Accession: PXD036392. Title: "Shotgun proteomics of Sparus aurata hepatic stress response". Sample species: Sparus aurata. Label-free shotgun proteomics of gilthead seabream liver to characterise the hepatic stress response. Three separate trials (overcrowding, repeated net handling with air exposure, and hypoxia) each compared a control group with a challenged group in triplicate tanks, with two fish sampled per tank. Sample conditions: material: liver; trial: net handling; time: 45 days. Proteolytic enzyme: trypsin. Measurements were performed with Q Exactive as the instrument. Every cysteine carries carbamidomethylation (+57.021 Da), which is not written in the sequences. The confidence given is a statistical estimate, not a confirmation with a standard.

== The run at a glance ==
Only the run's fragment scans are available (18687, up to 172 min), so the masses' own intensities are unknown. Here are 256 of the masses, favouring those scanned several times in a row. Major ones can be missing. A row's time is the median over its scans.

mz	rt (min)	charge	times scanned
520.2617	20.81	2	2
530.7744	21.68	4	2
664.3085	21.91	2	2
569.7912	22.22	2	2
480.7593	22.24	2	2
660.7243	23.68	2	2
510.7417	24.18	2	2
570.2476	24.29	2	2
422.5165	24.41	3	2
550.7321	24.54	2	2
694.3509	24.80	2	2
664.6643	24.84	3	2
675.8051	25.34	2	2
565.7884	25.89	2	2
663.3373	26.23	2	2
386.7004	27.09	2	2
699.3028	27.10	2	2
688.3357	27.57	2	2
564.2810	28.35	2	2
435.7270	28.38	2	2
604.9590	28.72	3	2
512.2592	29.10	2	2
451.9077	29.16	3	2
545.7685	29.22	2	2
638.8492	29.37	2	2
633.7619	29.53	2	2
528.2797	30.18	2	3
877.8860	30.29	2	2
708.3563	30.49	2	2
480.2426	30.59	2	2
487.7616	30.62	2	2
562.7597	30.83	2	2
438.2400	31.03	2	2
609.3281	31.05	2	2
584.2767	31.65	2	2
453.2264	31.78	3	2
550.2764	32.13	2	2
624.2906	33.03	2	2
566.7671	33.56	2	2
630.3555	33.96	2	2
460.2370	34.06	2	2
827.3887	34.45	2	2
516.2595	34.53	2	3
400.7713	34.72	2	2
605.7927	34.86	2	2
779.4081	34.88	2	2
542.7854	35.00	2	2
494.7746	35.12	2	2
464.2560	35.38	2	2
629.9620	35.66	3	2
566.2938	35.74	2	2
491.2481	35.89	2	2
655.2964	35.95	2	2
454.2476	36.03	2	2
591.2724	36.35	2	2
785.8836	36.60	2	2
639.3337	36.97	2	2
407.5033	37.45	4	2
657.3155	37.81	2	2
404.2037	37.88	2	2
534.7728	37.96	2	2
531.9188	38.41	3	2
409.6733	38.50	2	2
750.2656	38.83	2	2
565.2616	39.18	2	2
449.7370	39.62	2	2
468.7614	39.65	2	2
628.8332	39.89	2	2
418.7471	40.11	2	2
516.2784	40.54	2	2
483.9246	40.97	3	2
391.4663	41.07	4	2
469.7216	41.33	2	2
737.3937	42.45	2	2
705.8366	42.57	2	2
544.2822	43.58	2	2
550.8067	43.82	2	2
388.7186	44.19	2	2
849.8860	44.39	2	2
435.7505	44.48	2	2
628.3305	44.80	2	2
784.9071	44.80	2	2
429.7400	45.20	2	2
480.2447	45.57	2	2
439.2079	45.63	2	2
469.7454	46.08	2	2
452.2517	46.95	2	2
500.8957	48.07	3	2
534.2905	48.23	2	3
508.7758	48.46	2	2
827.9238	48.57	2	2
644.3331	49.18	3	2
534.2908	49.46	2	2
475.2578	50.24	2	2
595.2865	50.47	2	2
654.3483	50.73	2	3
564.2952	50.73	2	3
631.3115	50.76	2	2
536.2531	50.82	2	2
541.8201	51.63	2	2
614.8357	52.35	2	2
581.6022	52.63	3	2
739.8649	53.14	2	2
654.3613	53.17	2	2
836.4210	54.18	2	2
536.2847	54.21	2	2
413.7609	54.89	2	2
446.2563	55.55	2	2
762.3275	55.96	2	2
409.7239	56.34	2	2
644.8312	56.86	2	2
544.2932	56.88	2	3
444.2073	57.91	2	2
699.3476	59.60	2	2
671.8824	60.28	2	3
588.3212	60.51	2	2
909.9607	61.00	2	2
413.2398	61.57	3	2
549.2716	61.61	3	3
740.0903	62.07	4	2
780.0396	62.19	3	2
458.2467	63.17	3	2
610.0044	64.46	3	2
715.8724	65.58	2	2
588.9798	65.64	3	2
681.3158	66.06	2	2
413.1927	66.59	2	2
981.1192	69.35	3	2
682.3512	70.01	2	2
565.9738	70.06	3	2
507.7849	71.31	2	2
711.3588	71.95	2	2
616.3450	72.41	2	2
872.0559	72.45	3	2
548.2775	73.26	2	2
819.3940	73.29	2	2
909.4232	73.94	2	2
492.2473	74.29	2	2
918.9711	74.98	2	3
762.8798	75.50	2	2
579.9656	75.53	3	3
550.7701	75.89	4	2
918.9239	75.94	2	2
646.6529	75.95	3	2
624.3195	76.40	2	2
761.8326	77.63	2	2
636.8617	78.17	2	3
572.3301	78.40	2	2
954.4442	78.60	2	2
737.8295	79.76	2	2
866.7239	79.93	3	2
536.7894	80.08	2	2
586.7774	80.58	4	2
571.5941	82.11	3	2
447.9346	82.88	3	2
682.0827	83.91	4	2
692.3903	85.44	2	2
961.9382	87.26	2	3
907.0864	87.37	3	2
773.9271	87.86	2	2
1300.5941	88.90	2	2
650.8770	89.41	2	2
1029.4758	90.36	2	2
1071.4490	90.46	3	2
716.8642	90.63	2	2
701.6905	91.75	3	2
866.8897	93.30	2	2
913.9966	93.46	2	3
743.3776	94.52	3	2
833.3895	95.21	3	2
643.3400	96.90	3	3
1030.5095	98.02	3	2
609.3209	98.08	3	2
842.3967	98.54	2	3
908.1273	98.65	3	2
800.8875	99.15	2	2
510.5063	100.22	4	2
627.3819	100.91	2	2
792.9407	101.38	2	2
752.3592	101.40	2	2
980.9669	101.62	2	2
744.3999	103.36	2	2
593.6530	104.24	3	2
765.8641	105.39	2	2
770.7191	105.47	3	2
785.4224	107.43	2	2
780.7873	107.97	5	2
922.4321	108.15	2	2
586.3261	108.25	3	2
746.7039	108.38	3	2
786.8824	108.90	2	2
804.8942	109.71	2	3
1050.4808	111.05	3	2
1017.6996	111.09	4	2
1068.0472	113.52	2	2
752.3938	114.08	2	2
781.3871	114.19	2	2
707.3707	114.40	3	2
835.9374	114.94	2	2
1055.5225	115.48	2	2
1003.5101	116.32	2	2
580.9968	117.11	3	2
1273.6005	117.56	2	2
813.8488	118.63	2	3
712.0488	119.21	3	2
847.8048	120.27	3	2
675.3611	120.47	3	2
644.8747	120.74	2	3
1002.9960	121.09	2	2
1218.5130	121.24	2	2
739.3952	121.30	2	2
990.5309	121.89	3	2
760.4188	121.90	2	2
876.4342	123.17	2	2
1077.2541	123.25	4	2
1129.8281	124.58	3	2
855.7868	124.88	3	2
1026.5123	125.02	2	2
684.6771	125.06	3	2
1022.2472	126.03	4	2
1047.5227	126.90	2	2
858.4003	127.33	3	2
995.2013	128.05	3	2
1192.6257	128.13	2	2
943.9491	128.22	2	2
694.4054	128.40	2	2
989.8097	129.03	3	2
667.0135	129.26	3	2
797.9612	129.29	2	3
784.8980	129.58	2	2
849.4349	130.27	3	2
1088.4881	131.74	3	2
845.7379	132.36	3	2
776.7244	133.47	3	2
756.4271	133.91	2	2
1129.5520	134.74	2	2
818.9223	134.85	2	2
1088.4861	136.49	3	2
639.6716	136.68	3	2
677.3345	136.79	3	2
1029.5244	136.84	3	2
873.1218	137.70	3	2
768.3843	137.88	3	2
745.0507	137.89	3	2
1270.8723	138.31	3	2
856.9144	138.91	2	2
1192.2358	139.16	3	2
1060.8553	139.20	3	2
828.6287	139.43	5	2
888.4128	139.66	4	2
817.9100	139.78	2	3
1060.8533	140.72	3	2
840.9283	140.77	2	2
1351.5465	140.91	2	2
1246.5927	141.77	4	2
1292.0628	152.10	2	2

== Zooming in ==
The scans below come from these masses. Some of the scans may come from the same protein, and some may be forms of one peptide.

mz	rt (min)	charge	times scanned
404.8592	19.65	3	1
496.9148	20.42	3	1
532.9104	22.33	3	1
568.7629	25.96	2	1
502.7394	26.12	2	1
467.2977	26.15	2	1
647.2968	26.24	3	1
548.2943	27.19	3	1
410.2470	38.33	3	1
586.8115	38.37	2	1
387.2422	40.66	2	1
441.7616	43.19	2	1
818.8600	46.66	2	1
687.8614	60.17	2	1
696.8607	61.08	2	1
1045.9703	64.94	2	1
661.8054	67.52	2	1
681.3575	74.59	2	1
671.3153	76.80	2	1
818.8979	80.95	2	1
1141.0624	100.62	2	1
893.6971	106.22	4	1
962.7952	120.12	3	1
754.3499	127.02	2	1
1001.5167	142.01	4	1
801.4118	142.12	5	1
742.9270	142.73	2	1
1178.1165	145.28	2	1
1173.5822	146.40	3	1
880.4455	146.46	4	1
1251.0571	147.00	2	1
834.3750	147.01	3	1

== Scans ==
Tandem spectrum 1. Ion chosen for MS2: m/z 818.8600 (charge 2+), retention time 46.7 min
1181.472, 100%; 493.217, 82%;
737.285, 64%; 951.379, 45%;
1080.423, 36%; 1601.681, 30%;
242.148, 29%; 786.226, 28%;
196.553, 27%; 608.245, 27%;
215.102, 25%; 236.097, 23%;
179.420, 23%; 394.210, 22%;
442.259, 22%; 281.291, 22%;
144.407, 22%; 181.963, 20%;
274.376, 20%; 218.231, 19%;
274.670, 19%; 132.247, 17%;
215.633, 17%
Shortlist:
- VDIQTEDVEDGTCR, probability 99%
Protein: Filamin B (FLNB, A0A671XU40)
Fragment annotation:
- 215.102: b2
- 242.148: int. IQ
- 493.217: y4
- 608.245: y5
- 737.285: y6
- 951.379: y8
- 1080.423: y9
- 1181.472: y10

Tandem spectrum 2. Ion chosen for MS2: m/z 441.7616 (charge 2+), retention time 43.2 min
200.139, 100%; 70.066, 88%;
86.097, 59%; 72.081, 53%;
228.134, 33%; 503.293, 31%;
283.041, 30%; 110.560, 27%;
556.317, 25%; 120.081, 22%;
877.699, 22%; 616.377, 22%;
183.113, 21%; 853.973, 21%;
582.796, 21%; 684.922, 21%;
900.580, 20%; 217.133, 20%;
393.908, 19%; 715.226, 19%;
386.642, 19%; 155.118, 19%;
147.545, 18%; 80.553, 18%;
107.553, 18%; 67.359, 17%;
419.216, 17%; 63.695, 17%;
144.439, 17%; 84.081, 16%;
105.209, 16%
Shortlist:
- NLVGPNLR, probability 90%
Protein: Sulfurtransferase (LOC115576048, A0A671WIK7)
Fragment annotation:
- 70.066: imm(P)
- 72.081: imm(V)
- 86.097: imm(L/I)
- 200.139: a2
- 228.134: b2
- 556.317: y5

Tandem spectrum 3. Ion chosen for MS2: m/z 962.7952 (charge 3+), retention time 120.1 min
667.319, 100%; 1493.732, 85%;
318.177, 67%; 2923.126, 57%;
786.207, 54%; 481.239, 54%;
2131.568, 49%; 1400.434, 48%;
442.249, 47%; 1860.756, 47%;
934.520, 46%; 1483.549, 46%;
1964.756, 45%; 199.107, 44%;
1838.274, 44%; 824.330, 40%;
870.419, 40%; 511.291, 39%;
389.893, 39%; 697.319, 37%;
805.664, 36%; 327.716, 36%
Shortlist:
- KLSYITLDTDDIDPEGNETVWYNGK, probability 60%
- another sequence or form, probability 40%
Protein: Dimethylglycine dehydrogenase, mitochondrial (DMGDH, A0A671VKX2), if the peptide is right
Fragment annotation:
- 318.177: y3
- 481.239: y4
- 667.319: y5
- 697.319: y12(2+)
- 934.520: b8
- 1493.732: b13

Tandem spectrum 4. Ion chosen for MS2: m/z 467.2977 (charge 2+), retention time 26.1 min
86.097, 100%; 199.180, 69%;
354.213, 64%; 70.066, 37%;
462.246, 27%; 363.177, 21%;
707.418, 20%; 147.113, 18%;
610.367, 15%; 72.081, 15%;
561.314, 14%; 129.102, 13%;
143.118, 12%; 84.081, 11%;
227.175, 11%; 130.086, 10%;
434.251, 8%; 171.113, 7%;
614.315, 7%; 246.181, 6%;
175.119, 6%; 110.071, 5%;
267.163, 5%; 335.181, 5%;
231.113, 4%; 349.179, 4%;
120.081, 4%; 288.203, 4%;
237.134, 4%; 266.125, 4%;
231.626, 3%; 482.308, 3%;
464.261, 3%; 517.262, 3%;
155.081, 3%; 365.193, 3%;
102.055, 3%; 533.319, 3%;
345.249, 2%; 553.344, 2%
Shortlist:
- LIPGAHVVK, probability 99%
Protein: STEAP family member 4 (STEAP4, A0A671TTR3)
Fragment annotation:
- 70.066: imm(P)
- 72.081: imm(V)
- 84.081: imm(K-NH3)
- 86.097: imm(L/I)
- 110.071: imm(H)
- 129.102: y1-H2O
- 130.086: y1-NH3
- 147.113: y1
- 155.081: int. PG
- 199.180: a2
- 227.175: b2
- 237.134: int. HV
- 246.181: y2
- 266.125: int. GAH
- 345.249: y3
- 354.213: y7(2+)
- 363.177: int. PGAH
- 365.193: int. GAHV
- 462.246: int. PGAHV
- 482.308: y4
- 553.344: y5
- 561.314: int. PGAHVV
- 610.367: y6
- 707.418: y7

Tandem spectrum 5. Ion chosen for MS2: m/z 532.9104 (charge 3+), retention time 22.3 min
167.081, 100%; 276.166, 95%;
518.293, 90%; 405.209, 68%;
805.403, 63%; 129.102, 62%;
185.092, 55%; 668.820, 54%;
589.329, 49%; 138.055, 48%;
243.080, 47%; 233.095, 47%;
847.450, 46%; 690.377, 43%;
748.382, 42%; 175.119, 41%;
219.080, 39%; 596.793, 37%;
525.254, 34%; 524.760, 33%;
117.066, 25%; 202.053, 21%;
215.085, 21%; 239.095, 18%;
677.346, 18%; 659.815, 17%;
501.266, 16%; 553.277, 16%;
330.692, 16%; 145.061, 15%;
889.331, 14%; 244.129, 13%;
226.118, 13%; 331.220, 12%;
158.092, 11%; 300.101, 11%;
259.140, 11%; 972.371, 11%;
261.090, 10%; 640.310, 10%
Shortlist:
- EMGSSGDKDTALETR, probability 99%
Protein: Bifunctional purine biosynthesis protein ATIC (ATIC, A0A671WYC6)
Fragment annotation:
- 117.066: int. GS-CO
- 145.061: int. GS
- 158.092: y1-NH3
- 175.119: y1
- 233.095: a2
- 243.080: b2-H2O
- 244.129: int. DK
- 259.140: y2-NH3
- 261.090: b2
- 276.166: y2
- 300.101: b3-H2O
- 405.209: y3
- 501.266: y4-NH3
- 518.293: y4
- 553.277: y10(2+)
- 589.329: y5
- 596.793: y11(2+)
- 640.310: y12(2+)
- 659.815: y13-H2O(2+)
- 668.820: y13(2+)
- 690.377: y6
- 805.403: y7
- 889.331: b9-H2O

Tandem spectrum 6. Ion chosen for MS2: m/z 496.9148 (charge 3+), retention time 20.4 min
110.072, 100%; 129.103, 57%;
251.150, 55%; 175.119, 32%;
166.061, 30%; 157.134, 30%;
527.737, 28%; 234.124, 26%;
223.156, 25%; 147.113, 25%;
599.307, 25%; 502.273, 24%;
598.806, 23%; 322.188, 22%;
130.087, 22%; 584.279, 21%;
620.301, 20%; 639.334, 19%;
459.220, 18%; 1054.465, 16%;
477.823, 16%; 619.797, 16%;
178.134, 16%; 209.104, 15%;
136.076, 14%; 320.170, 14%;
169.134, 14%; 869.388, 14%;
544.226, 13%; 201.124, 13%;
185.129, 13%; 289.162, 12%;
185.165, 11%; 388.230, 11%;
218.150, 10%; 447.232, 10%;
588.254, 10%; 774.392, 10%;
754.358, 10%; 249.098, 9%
Shortlist:
- LHALGQDDHNVNR, probability 99%
Protein: EBP like (EBPL, A0A671YW65)
Fragment annotation:
- 110.072: imm(H)
- 157.134: int. AL-CO
- 175.119: y1
- 185.129: int. AL
- 209.104: int. HA
- 223.156: a2
- 251.150: b2
- 289.162: y2
- 320.170: y5(2+)
- 322.188: b3
- 388.230: y3
- 459.220: y12(3+)
- 502.273: y4
- 527.737: y9(2+)
- 584.279: y10(2+)
- 619.797: y11(2+)
- 620.301: y11(2+) 13C
- 639.334: y5
- 754.358: y6
- 869.388: y7
- 1054.465: y9

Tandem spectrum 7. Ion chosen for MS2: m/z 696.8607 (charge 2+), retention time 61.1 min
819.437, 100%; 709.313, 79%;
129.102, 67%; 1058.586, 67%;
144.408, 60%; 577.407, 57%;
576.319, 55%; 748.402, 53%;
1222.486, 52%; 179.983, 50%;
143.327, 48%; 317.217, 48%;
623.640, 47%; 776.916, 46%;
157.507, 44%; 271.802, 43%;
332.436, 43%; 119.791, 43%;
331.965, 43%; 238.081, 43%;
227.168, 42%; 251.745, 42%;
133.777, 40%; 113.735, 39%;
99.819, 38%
Shortlist:
- SSTQAVATAMQLGK, probability 90%
Protein: Peroxisomal bifunctional enzyme (EHHADH, A0A671Z256)
Fragment annotation:
- 129.102: y1-H2O
- 317.217: y3
- 576.319: y5
- 748.402: y7
- 819.437: y8

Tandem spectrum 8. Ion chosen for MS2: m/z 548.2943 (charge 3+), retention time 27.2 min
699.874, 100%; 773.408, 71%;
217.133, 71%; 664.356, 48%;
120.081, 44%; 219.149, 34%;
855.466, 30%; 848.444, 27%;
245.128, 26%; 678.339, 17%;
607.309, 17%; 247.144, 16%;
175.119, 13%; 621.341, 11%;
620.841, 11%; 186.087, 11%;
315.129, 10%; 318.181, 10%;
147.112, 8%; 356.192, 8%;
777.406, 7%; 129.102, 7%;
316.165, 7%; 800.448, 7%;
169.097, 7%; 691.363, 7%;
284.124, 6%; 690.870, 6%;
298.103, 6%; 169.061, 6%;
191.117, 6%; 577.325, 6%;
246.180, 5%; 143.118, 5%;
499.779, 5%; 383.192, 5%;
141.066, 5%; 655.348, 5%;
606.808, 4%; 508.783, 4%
Shortlist:
- PFASSAARPAAAATPTR, probability 90%
Protein: Adenylyl cyclase-associated protein (CAP1, A0A671U7N5)
Fragment annotation:
- 120.081: imm(F)
- 169.097: int. PA
- 175.119: y1
- 217.133: a2
- 245.128: b2
- 316.165: b3
- 356.192: y3-NH3
- 577.325: y12(2+)
- 620.841: y13(2+)
- 621.341: y13(2+) 13C
- 655.348: y14-H2O(2+)
- 664.356: y14(2+)
- 690.870: y15-H2O(2+)
- 691.363: y15-NH3(2+)
- 699.874: y15(2+)
- 773.408: y16(2+)
- 855.466: y9

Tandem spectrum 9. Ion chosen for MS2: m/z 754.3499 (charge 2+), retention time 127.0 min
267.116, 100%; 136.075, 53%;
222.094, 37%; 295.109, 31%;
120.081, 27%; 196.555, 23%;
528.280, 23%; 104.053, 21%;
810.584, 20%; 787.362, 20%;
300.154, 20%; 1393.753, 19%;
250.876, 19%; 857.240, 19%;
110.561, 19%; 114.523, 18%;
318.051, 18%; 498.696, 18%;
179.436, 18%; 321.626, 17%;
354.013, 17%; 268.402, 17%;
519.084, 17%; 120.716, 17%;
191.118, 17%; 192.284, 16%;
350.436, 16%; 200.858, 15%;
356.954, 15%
Shortlist:
- MYAEEGLWAFYK, probability 60%
- another sequence or form, probability 40%
Protein: Solute carrier family 25 member 3 (SLC25A3, A0A671V716), if the peptide is right
Fragment annotation:
- 104.053: imm(M)
- 120.081: imm(F)
- 136.075: imm(Y)
- 267.116: a2
- 295.109: b2
- 300.154: int. EGL
- 528.280: y4

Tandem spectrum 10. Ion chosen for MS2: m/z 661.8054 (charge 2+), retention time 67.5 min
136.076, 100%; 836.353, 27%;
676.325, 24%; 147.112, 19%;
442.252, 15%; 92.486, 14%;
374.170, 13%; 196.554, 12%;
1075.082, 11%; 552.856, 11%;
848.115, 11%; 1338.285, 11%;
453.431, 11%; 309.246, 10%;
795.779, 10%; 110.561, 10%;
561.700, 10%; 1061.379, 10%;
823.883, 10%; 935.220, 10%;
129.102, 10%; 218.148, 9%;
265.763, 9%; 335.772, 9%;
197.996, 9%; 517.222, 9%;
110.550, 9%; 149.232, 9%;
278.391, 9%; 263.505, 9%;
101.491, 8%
Shortlist:
- [-17.0265]-QVYLCGNSAEAK, probability 90%
Protein: STEAP family member 4 (STEAP4, A0A671TTR3)
Fragment annotation:
- 129.102: y1-H2O
- 136.076: imm(Y)
- 147.112: y1
- 218.148: y2
- 374.170: b3
- 676.325: y7
- 836.353: y8

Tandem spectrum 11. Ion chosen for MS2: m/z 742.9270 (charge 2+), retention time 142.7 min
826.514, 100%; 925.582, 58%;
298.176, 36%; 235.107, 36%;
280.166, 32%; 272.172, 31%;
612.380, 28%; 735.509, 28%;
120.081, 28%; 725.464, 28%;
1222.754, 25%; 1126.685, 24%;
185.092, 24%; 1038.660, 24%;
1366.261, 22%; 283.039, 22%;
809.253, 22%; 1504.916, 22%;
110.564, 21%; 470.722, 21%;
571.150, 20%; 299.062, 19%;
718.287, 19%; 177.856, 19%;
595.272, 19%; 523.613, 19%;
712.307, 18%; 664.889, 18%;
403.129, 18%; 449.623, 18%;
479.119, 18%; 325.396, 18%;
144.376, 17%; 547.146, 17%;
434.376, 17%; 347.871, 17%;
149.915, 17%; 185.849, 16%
Shortlist:
- DFPSLVTIQVLPR, probability 99%
Protein: protein O-GlcNAcase (ogal, A0A671TJV9)
Fragment annotation:
- 120.081: imm(F)
- 235.107: a2
- 272.172: y2
- 280.166: int. PSL-H2O
- 298.176: int. PSL
- 612.380: y5
- 725.464: y6
- 826.514: y7
- 925.582: y8
- 1038.660: y9
- 1222.754: y11

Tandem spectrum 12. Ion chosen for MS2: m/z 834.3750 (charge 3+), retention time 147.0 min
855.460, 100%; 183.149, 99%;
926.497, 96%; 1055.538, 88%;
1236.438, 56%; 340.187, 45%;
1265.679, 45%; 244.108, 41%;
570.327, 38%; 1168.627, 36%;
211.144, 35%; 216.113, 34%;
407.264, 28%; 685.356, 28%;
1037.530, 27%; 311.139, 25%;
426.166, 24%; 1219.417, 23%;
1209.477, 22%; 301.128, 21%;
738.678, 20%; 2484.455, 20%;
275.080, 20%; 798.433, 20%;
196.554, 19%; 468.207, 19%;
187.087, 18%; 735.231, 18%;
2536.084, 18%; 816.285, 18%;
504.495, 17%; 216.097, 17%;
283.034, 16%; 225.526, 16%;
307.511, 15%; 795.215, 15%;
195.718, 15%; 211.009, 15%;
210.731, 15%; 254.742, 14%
Shortlist:
- GWGAEMNCDTNPLEAGLDYFIK, probability 99%
Protein: Dimethylglycine dehydrogenase, mitochondrial (DMGDH, A0A671VKX2)
Fragment annotation:
- 183.149: int. PL-CO
- 211.144: int. PL
- 216.097: int. TN
- 216.113: a2
- 244.108: b2
- 275.080: int. NC
- 301.128: b3
- 311.139: int. YF
- 340.187: int. PLE
- 407.264: y3
- 426.166: int. DYF
- 570.327: y4
- 685.356: y5
- 798.433: y6
- 855.460: y7
- 926.497: y8
- 1037.530: y9-H2O
- 1055.538: y9
- 1168.627: y10
- 1219.417: b11-NH3
- 1236.438: b11
- 1265.679: y11

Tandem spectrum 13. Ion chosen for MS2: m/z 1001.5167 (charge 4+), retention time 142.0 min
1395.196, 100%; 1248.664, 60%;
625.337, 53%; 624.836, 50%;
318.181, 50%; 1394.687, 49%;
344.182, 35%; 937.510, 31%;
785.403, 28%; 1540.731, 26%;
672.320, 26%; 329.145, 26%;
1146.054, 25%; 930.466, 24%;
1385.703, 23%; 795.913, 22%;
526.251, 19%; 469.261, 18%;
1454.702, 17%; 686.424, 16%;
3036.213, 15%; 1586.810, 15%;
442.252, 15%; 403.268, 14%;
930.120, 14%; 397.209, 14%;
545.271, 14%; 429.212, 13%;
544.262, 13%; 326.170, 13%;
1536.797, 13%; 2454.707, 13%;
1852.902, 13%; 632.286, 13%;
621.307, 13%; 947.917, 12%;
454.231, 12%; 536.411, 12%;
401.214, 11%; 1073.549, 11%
Shortlist:
- TLEAEQIFGLLPVSTLSHTPYDVQDPVDCLHVRPR, probability 90%
Protein: Alpha-2-macroglobulin bait region domain-containing protein (LOC115568978, A0A671UBV1)
Fragment annotation:
- 318.181: int. IFG
- 326.170: b3-H2O
- 329.145: int. AEQ
- 344.182: b3
- 397.209: b4-H2O
- 469.261: y7(2+)
- 526.251: b5-H2O
- 544.262: b5
- 624.836: y10(2+)
- 625.337: y10(2+) 13C
- 672.320: b6
- 785.403: b7
- 795.913: y13(2+)
- 937.510: y7
- 1073.549: y28(3+)
- 1146.054: y19(2+)
- 1248.664: y10
- 1394.687: y24(2+)
- 1395.196: y24(2+) 13C

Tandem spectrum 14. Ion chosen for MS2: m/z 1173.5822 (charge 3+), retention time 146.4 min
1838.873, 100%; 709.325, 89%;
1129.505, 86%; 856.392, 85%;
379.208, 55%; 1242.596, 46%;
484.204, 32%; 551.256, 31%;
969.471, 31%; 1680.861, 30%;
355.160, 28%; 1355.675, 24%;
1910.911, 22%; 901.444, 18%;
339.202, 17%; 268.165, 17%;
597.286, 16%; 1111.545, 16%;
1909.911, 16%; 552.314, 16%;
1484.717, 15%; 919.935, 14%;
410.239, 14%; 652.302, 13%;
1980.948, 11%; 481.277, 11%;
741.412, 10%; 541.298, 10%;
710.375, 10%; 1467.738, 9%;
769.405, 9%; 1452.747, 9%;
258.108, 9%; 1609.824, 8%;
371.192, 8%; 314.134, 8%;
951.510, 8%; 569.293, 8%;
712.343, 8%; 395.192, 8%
Shortlist:
- EVKPESVSLCPLGAAAAPEQELLCIFGTGDFGR, probability 90%
Protein: STEAP family member 4 (STEAP4, A0A671TTR3)
Fragment annotation:
- 258.108: int. EQ
- 268.165: int. PLG
- 314.134: int. PES
- 339.202: b3-H2O
- 355.160: int. PEQ
- 371.192: int. QEL
- 379.208: y3
- 410.239: int. PLGAA
- 481.277: int. PLGAAA
- 484.204: int. PEQE
- 551.256: y5
- 597.286: int. PEQEL
- 652.302: y6
- 709.325: y7
- 710.375: int. PEQELL
- 741.412: a7
- 769.405: b7
- 856.392: y8
- 919.935: y16(2+)
- 951.510: b9-H2O
- 969.471: y9
- 1111.545: b10-H2O
- 1129.505: y10
- 1242.596: y11
- 1355.675: y12
- 1467.738: b14
- 1484.717: y13
- 1609.824: b16
- 1680.861: b17
- 1838.873: y16
- 1909.911: y17
- 1910.911: y17 13C
- 1980.948: y18

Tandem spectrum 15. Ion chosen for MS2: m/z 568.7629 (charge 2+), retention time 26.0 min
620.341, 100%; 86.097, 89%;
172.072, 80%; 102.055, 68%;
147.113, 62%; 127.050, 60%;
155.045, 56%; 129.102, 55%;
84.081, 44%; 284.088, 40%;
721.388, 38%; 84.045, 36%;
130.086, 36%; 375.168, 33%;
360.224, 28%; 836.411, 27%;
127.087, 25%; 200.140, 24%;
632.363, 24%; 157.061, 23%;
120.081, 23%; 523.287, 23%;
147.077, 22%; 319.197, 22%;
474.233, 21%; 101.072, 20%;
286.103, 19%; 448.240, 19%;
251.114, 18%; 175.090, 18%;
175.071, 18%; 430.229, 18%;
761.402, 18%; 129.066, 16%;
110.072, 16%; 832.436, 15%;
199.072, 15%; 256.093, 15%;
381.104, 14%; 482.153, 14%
Shortlist:
- GNEDTPYNVK, probability 99%
Protein: Hydroxy-delta-5-steroid dehydrogenase, 3 beta- and steroid delta-isomerase (HSD3B7, A0A671Y9V7)
Fragment annotation:
- 84.045: imm(E-H2O)
- 84.081: imm(K-NH3)
- 102.055: imm(E)
- 129.102: y1-H2O
- 130.086: y1-NH3
- 147.113: y1
- 155.045: b2-NH3
- 172.072: b2
- 284.088: b3-NH3
- 360.224: y3
- 375.168: int. PYN
- 474.233: int. PYNV
- 523.287: y4
- 620.341: y5
- 721.388: y6
- 836.411: y7
Likely also present: SSEAEAIETAK (2+, m/z 568.28): b2 175.071, y3 319.197, y4 448.240, y6 632.363, y7 761.402, y8 832.436

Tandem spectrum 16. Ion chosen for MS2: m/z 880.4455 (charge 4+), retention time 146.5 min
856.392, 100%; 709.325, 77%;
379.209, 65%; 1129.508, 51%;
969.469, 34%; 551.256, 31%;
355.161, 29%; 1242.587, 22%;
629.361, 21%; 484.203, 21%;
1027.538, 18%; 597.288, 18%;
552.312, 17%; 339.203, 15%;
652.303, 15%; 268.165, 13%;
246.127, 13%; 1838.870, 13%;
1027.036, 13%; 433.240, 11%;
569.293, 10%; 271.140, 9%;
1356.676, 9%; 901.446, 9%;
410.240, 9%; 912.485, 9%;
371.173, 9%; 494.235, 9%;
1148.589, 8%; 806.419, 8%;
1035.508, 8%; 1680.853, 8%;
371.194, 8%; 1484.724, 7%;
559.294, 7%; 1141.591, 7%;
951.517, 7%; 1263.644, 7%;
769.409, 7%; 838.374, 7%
The same neutral mass as scan 14, in a different charge state and at about the same time. The peaks in common include that scan's y6, y7, y8, y9, y10, y11, y13 and y16.
Shortlist:
- EVKPESVSLCPLGAAAAPEQELLCIFGTGDFGR, probability 90%
Protein: STEAP family member 4 (STEAP4, A0A671TTR3)
Fragment annotation:
- 268.165: int. PLG
- 271.140: int. GAAA
- 339.203: b3-H2O
- 355.161: int. PEQ
- 371.173: int. LCP
- 371.194: int. QEL
- 379.209: y3
- 410.240: int. PLGAA
- 484.203: int. PEQE
- 494.235: y4
- 551.256: y5
- 597.288: int. PEQEL
- 652.303: y6
- 709.325: y7
- 769.409: b7
- 838.374: y8-H2O
- 856.392: y8
- 951.517: b9-H2O
- 969.469: y9
- 1129.508: y10
- 1242.587: y11
- 1484.724: y13
- 1680.853: b17
- 1838.870: y16

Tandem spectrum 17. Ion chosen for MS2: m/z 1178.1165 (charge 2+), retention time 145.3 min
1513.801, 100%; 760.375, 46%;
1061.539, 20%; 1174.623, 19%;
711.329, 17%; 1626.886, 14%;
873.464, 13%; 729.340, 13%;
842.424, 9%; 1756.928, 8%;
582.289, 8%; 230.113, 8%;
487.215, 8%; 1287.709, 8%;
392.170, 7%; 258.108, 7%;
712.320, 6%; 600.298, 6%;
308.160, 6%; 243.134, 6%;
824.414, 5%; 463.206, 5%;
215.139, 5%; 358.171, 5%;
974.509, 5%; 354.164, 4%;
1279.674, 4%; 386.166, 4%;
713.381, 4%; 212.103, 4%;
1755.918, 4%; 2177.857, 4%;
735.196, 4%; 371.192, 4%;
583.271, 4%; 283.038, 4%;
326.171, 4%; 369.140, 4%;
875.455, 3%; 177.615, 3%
Shortlist:
- ELTQQELPEILSTLPSLAGCR, probability 99%
Protein: phosphoethanolamine N-methyltransferase (pmt, A0A671VYI3)
Fragment annotation:
- 212.103: int. TQ-H2O
- 215.139: a2
- 230.113: int. TQ
- 243.134: b2
- 258.108: int. QE
- 326.171: b3-H2O
- 358.171: int. TQQ
- 371.192: int. QEL
- 386.166: int. QQE
- 392.170: y3
- 463.206: y4
- 487.215: int. TQQE
- 582.289: b5-H2O
- 583.271: b5-NH3
- 600.298: b5
- 711.329: b6-H2O
- 712.320: b6-NH3
- 729.340: b6
- 760.375: y7
- 824.414: b7-H2O
- 842.424: b7
- 873.464: y8
- 974.509: y9
- 1061.539: y10
- 1174.623: y11
- 1287.709: y12
- 1513.801: y14
- 1626.886: y15
- 1755.918: y16
- 1756.928: y16 13C

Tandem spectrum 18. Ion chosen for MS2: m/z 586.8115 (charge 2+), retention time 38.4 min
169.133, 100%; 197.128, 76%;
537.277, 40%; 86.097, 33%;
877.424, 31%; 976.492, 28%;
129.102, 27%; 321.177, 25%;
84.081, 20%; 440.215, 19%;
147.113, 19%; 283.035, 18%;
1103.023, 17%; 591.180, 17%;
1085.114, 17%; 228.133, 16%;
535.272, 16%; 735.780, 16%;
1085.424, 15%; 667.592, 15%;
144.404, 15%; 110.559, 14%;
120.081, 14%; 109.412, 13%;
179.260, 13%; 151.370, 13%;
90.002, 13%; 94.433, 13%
Shortlist:
- VPVQDVVDSSK, probability 99%
Protein: Filamin B (FLNB, A0A671XU40)
Fragment annotation:
- 84.081: imm(K-NH3)
- 129.102: y1-H2O
- 147.113: y1
- 169.133: a2
- 197.128: b2
- 228.133: int. VQ
- 321.177: y3
- 440.215: int. PVQD
- 535.272: y5
- 537.277: y10(2+)
- 877.424: y8
- 976.492: y9

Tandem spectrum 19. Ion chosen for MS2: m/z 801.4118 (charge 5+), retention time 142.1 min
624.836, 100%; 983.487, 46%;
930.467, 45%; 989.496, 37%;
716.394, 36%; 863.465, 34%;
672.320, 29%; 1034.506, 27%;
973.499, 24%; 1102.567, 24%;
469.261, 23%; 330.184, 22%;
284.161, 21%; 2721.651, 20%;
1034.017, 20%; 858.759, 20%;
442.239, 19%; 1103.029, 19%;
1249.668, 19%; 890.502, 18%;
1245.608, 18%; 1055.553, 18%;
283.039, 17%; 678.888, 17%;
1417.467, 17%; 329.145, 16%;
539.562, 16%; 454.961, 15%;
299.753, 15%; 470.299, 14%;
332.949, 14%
Same neutral mass as scan 13, at another charge and at about the same time. The peaks in common include scan 13's b6, y7(2+) and y10(2+).
Shortlist:
- TLEAEQIFGLLPVSTLSHTPYDVQDPVDCLHVRPR, probability 60%
- another sequence or form, probability 40%
Protein: Alpha-2-macroglobulin bait region domain-containing protein (LOC115568978, A0A671UBV1), if the peptide is right
Fragment annotation:
- 284.161: int. PVS
- 329.145: int. AEQ
- 469.261: y7(2+)
- 624.836: y10(2+)
- 672.320: b6
- 983.487: y16(2+)
- 989.496: b9
- 1034.017: y17(2+)

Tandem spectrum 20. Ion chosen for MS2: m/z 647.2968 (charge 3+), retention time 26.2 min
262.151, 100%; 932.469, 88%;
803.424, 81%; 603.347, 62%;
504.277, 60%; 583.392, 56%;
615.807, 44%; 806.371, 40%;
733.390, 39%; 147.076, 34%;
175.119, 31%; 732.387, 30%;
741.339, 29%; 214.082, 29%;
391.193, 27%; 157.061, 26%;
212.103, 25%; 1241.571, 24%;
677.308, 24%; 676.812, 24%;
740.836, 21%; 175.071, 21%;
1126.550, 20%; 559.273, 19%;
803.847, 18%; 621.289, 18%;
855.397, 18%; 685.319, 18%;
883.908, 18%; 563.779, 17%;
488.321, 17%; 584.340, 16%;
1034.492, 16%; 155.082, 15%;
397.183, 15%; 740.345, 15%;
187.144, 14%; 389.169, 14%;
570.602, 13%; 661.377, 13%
Shortlist:
- SSGPNQQDGHEAEVIESR, probability 99%
Protein: Perilipin (PLIN2, A0A671YVB0)
Fragment annotation:
- 147.076: a2
- 155.082: int. GP
- 157.061: b2-H2O
- 175.071: b2
- 175.119: y1
- 212.103: int. PN
- 214.082: b3-H2O
- 262.151: y2
- 391.193: y3
- 397.183: int. GPNQ
- 504.277: y4
- 563.779: y10(2+)
- 603.347: y5
- 621.289: y11(2+)
- 676.812: y12-NH3(2+)
- 677.308: y12-NH3(2+) 13C
- 685.319: y12(2+)
- 732.387: y6
- 740.345: y13-H2O(2+)
- 740.836: y13-NH3(2+)
- 741.339: y13-NH3(2+) 13C
- 803.424: y7
- 806.371: y14(2+)
- 932.469: y8
- 1126.550: y10
- 1241.571: y11

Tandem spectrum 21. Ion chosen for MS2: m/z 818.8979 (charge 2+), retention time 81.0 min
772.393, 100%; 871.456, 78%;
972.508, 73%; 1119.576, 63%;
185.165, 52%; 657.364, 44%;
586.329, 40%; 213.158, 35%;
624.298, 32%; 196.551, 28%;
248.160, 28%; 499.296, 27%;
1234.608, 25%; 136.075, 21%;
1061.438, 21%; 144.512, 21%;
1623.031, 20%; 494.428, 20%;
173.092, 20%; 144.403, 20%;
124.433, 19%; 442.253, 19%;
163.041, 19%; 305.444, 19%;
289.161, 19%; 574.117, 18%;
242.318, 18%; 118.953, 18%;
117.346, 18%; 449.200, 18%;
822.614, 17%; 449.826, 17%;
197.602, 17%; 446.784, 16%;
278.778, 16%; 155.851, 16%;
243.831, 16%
Shortlist:
- EATTDFTVDASPLNR, probability 99%
Protein: Filamin B (FLNB, A0A671XU40)
Fragment annotation:
- 173.092: a2
- 289.161: y2
- 499.296: y4
- 586.329: y5
- 657.364: y6
- 772.393: y7
- 871.456: y8
- 972.508: y9
- 1119.576: y10
- 1234.608: y11

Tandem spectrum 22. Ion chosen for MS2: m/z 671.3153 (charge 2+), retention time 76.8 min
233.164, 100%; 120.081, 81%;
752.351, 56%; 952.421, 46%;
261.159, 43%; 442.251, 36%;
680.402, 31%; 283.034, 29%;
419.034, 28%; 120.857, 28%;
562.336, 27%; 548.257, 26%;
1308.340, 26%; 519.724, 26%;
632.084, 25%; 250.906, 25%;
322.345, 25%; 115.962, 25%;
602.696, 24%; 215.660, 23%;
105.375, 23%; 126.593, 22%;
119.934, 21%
Shortlist:
- FLEEAGFCNVR, probability 90%
Protein: phosphoethanolamine N-methyltransferase (pmt, A0A671VYI3)
Fragment annotation:
- 120.081: imm(F)
- 233.164: a2
- 261.159: b2
- 548.257: y4
- 752.351: y6
- 952.421: y8

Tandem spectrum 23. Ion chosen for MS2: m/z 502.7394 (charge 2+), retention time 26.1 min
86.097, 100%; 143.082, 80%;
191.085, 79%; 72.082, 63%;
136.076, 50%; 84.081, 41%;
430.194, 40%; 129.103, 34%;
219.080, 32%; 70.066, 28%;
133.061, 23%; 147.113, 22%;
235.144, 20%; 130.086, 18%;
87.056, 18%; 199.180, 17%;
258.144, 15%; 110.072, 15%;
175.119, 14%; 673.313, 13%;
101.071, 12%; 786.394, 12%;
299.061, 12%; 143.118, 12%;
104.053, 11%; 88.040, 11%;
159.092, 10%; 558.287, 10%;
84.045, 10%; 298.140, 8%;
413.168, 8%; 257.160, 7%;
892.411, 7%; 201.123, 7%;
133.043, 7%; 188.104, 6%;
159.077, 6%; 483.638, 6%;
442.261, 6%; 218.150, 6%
Shortlist:
- SMLDKPAEN, probability 99%
Protein: Platelet-activating factor acetylhydrolase IB subunit alpha1 (PAFAH1B3, A0A671WH66)
Fragment annotation:
- 70.066: imm(P)
- 84.045: imm(E-H2O)
- 84.081: imm(K-NH3)
- 86.097: imm(L/I)
- 87.056: imm(N)
- 88.040: imm(D)
- 104.053: imm(M)
- 133.061: y1
- 191.085: a2
- 219.080: b2
- 298.140: int. PAE
- 413.168: y4-NH3
- 430.194: y4
- 558.287: y5
- 673.313: y6
- 786.394: y7

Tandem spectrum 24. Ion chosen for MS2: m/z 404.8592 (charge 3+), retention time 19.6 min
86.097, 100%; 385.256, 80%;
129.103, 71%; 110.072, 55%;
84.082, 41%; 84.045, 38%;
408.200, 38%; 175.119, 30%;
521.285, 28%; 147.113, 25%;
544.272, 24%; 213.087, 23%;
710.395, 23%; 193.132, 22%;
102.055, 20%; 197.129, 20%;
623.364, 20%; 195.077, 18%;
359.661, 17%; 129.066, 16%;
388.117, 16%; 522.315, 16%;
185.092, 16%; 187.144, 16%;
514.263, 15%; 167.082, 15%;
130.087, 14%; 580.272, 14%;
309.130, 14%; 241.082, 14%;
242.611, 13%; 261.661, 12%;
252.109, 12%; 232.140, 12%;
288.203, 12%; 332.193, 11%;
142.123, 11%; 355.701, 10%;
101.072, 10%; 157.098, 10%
Shortlist:
- EEM[+15.9949]PSTHPIR, probability 99%
Protein: a variant or close relative of Tyrosine 3-monooxygenase/tryptophan 5-monooxygenase activation protein beta (YWHAB, A0A671UQC4)
Fragment annotation:
- 84.045: imm(E-H2O)
- 86.097: imm(L/I)
- 102.055: a1
- 110.072: imm(H)
- 157.098: int. PS-CO
- 167.082: int. PS-H2O
- 175.119: y1
- 185.092: int. PS
- 193.132: y3(2+)
- 241.082: b2-H2O
- 261.661: y4(2+)
- 288.203: y2
- 355.701: y6(2+)
- 385.256: y3
- 388.117: b3-H2O
- 522.315: y4
- 623.364: y5
- 710.395: y6
Likely also present: NHGVIM[+15.9949]PDANK (3+, m/z 404.53): y1 147.113, b2 252.109, b3 309.130, y3 332.193, b4 408.200, b5 521.285, y5 544.272

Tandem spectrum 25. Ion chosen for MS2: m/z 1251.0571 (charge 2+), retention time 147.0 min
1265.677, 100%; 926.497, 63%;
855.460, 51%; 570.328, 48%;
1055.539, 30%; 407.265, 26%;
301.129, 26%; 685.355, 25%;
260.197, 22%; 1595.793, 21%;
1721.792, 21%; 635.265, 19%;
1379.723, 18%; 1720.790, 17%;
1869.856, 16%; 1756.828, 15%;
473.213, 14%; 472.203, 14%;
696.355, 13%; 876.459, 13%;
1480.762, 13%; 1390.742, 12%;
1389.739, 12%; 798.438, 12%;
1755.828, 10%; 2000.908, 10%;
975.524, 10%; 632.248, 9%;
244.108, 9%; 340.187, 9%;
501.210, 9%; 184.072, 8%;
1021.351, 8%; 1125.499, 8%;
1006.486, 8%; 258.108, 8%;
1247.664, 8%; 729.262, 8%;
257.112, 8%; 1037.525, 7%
Same neutral mass as scan 12, in a different charge state and at about the same time. Recurring here: scan 12's y3, y4, y5, y6, y7, y8, y9 and y11.
Shortlist:
- GWGAEMNCDTNPLEAGLDYFIK, probability 99%
Protein: Dimethylglycine dehydrogenase, mitochondrial (DMGDH, A0A671VKX2)
Fragment annotation:
- 244.108: b2
- 258.108: int. GAE
- 260.197: y2
- 301.129: b3
- 340.187: int. PLE
- 407.265: y3
- 473.213: a5
- 501.210: b5
- 570.328: y4
- 632.248: b6
- 685.355: y5
- 729.262: b7-NH3
- 798.438: y6
- 855.460: y7
- 926.497: y8
- 1021.351: b9
- 1037.525: y9-H2O
- 1055.539: y9
- 1247.664: y11-H2O
- 1265.677: y11
- 1379.723: y12
- 1480.762: y13
- 1595.793: y14
- 1755.828: y15
- 1756.828: y15 13C
- 1869.856: y16
- 2000.908: y17

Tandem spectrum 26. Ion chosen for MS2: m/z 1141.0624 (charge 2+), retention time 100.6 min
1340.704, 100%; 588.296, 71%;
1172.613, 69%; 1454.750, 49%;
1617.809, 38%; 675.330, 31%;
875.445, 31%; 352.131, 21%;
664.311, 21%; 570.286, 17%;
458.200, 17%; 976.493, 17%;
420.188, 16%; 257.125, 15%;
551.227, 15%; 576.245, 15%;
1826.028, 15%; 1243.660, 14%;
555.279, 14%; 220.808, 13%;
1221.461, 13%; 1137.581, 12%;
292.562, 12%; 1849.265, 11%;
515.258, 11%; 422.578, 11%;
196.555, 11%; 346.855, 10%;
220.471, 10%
Shortlist:
- MYGAQIYNPAPVTSLSPTADGK, probability 99%
Protein: Dimethylglycine dehydrogenase, mitochondrial (DMGDH, A0A671VKX2)
Fragment annotation:
- 257.125: int. GAQ
- 352.131: b3
- 420.188: int. YGAQ
- 551.227: b5
- 570.286: y6-H2O
- 588.296: y6
- 664.311: b6
- 675.330: y7
- 875.445: y9
- 976.493: y10
- 1172.613: y12
- 1243.660: y13
- 1340.704: y14
- 1454.750: y15
- 1617.809: y16

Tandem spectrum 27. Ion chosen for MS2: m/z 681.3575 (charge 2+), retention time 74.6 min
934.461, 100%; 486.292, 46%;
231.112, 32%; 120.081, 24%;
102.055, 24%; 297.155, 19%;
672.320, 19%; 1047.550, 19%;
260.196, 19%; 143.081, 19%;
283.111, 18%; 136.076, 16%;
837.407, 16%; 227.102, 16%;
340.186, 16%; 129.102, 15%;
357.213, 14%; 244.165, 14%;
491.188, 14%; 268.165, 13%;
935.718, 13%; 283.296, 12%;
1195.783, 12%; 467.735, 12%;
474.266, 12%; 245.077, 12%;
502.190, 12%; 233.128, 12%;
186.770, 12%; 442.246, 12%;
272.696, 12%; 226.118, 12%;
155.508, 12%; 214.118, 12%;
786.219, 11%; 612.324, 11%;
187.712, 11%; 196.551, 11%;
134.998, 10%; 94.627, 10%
Shortlist:
- AAATLPYAEGLER, probability 99%
Protein: Peroxisomal bifunctional enzyme (EHHADH, A0A671Z256)
Fragment annotation:
- 102.055: imm(E)
- 136.076: imm(Y)
- 143.081: b2
- 214.118: b3
- 297.155: b4-H2O
- 357.213: int. AATL
- 467.735: y8(2+)
- 474.266: y4
- 837.407: y7
- 934.461: y8
- 1047.550: y9

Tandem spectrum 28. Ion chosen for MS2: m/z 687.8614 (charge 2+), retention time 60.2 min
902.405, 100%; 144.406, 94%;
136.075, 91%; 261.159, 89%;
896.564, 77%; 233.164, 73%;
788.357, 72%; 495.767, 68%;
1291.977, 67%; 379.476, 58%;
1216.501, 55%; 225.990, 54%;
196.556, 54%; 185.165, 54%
Shortlist:
- FLIVNAQQNDGR, probability 90%
Protein: Complement C3-like (LOC115576905, A0A671YCL8)
Fragment annotation:
- 233.164: a2
- 261.159: b2
- 788.357: y7
- 902.405: y8

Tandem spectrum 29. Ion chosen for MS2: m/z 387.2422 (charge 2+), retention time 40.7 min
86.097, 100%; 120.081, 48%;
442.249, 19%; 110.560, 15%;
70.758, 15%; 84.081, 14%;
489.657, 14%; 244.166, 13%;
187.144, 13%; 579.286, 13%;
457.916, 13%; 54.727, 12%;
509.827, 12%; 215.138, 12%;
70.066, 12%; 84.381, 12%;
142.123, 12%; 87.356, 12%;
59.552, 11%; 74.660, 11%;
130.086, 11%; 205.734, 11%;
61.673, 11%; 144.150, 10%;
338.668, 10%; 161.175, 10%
Shortlist:
- LTLTTPK, probability 85%
- another sequence or form, probability 15%
Protein: Non-selective voltage-gated ion channel VDAC2 (VDAC2, A0A671WLX8)
Fragment annotation:
- 70.066: imm(P)
- 84.081: imm(K-NH3)
- 86.097: imm(L/I)
- 130.086: y1-NH3
- 187.144: a2
- 215.138: b2
- 244.166: y2

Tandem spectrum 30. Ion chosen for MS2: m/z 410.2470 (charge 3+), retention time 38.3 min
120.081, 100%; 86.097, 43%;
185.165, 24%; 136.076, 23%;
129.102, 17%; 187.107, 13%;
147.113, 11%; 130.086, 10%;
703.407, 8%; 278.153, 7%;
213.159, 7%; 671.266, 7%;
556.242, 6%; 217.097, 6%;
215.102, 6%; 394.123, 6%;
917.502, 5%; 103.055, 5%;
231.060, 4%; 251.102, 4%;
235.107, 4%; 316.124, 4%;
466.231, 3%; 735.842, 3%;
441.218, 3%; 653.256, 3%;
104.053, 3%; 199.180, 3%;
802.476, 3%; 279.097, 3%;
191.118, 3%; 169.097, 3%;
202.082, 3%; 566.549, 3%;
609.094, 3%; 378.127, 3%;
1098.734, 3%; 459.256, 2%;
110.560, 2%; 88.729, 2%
Shortlist:
- VLVDVSNNLKK, probability 99%
Protein: STEAP family member 4 (STEAP4, A0A671TTR3)
Fragment annotation:
- 86.097: imm(L/I)
- 129.102: y1-H2O
- 130.086: y1-NH3
- 147.113: y1
- 185.165: a2
- 213.159: b2
- 316.124: int. SNN
- 459.256: y8(2+)
- 703.407: y6
- 802.476: y7
- 917.502: y8

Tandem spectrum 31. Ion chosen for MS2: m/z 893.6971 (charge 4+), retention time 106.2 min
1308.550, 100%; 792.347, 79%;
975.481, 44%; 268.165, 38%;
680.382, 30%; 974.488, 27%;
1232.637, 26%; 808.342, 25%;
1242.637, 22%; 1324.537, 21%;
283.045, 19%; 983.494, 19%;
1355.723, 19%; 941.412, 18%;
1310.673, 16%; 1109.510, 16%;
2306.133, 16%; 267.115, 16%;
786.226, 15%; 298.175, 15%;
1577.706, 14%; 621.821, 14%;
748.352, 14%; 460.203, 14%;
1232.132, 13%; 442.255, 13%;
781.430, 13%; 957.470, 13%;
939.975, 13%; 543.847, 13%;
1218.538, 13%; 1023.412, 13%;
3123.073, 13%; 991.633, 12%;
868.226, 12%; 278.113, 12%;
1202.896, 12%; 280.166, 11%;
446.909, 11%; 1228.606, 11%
Shortlist:
- MYGAQIYNPAPVTSLSPTADGKWDVQTPHGTIR, probability 60%
- another sequence or form, probability 40%
Protein: Dimethylglycine dehydrogenase, mitochondrial (DMGDH, A0A671VKX2), if the peptide is right
Fragment annotation:
- 267.115: a2
- 680.382: y6
- 781.430: y7
- 939.975: y17(2+)
- 941.412: b8
- 974.488: y18-H2O(2+)
- 983.494: y18(2+)
- 1109.510: b10
- 1232.132: y23(2+)
- 1232.637: y23(2+) 13C

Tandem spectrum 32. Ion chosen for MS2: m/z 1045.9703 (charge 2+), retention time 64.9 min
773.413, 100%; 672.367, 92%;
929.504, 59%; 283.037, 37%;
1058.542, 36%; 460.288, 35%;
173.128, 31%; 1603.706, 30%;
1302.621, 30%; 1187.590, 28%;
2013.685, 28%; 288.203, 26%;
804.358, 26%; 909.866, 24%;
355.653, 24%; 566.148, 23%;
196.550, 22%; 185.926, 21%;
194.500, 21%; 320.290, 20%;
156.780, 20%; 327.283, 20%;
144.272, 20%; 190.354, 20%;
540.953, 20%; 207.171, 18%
Shortlist:
- SIEGTADDDEEGVTPDTAIR, probability 90%
Protein: PDS5 cohesin associated factor A (PDS5A, A0A671TFZ7)
Fragment annotation:
- 173.128: a2
- 288.203: y2
- 460.288: y4
- 672.367: y6
- 773.413: y7
- 929.504: y9
- 1058.542: y10
- 1187.590: y11
- 1302.621: y12
- 1603.706: y15

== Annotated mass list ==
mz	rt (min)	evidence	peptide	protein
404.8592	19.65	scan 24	EEM[+15.9949]PSTHPIR	a variant or close relative of YWHAB
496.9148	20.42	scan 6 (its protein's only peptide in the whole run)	LHALGQDDHNVNR	EBPL (rests on one peptide)
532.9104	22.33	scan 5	EMGSSGDKDTALETR	ATIC
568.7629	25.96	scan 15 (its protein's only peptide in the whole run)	GNEDTPYNVK	HSD3B7 (rests on one peptide)
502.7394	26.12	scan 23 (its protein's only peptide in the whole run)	SMLDKPAEN	PAFAH1B3 (rests on one peptide)
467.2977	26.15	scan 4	LIPGAHVVK	STEAP4
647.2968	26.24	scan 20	SSGPNQQDGHEAEVIESR	PLIN2
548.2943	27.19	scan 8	PFASSAARPAAAATPTR	CAP1
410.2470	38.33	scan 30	VLVDVSNNLKK	STEAP4
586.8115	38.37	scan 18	VPVQDVVDSSK	FLNB
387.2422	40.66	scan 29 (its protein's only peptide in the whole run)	LTLTTPK	VDAC2 (rests on one peptide)
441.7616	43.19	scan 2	NLVGPNLR	Sulfurtransferase (A0A671WIK7)
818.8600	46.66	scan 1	VDIQTEDVEDGTCR	FLNB
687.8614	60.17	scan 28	FLIVNAQQNDGR	Complement C3-like (A0A671YCL8)
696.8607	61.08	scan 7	SSTQAVATAMQLGK	EHHADH
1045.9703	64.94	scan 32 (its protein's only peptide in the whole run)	SIEGTADDDEEGVTPDTAIR	PDS5A (rests on one peptide)
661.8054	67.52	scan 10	[-17.0265]-QVYLCGNSAEAK	STEAP4
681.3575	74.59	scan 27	AAATLPYAEGLER	EHHADH
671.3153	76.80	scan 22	FLEEAGFCNVR	pmt
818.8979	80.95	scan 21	EATTDFTVDASPLNR	FLNB
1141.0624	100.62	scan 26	MYGAQIYNPAPVTSLSPTADGK	DMGDH
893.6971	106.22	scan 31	MYGAQIYNPAPVTSLSPTADGKWDVQTPHGTIR (uncertain)	DMGDH, if the peptide is right
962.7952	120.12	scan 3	KLSYITLDTDDIDPEGNETVWYNGK (uncertain)	DMGDH, if the peptide is right
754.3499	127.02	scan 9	MYAEEGLWAFYK (uncertain)	SLC25A3, if the peptide is right
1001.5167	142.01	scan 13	TLEAEQIFGLLPVSTLSHTPYDVQDPVDCLHVRPR	Alpha-2-macroglobulin bait region domain-containing protein (A0A671UBV1)
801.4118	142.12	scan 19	TLEAEQIFGLLPVSTLSHTPYDVQDPVDCLHVRPR (uncertain)	Alpha-2-macroglobulin bait region domain-containing protein (A0A671UBV1), if the peptide is right
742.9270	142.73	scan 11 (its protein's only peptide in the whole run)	DFPSLVTIQVLPR	ogal (rests on one peptide)
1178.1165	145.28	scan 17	ELTQQELPEILSTLPSLAGCR	pmt
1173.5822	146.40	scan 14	EVKPESVSLCPLGAAAAPEQELLCIFGTGDFGR	STEAP4
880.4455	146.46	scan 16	EVKPESVSLCPLGAAAAPEQELLCIFGTGDFGR	STEAP4
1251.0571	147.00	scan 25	GWGAEMNCDTNPLEAGLDYFIK	DMGDH
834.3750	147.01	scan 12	GWGAEMNCDTNPLEAGLDYFIK	DMGDH

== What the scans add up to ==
- Scans 1, 18 and 21: 3 peptides of Filamin B (FLNB, A0A671XU40). These scans cover residues 1243-1257, 1410-1420 and 2046-2059 of its 2605 residues.
- Scans 4, 10, 14, 16 and 30: 4 peptides of STEAP family member 4 (STEAP4, A0A671TTR3). These scans cover residues 12-44, 113-123, 137-145 and 165-176 of its 481 residues.
- Scans 7 and 27: 2 peptides of Peroxisomal bifunctional enzyme (EHHADH, A0A671Z256). These scans cover residues 238-250 and 447-460 of its 719 residues.
- Scans 12, 25 and 26: 2 peptides of Dimethylglycine dehydrogenase, mitochondrial (DMGDH, A0A671VKX2). These scans cover residues 213-234 and 731-752 of its 870 residues. Scans 3 and 31 may belong here too.
- Scans 17 and 22: 2 peptides of phosphoethanolamine N-methyltransferase (pmt, A0A671VYI3). These scans cover residues 32-52 and 418-428 of its 492 residues.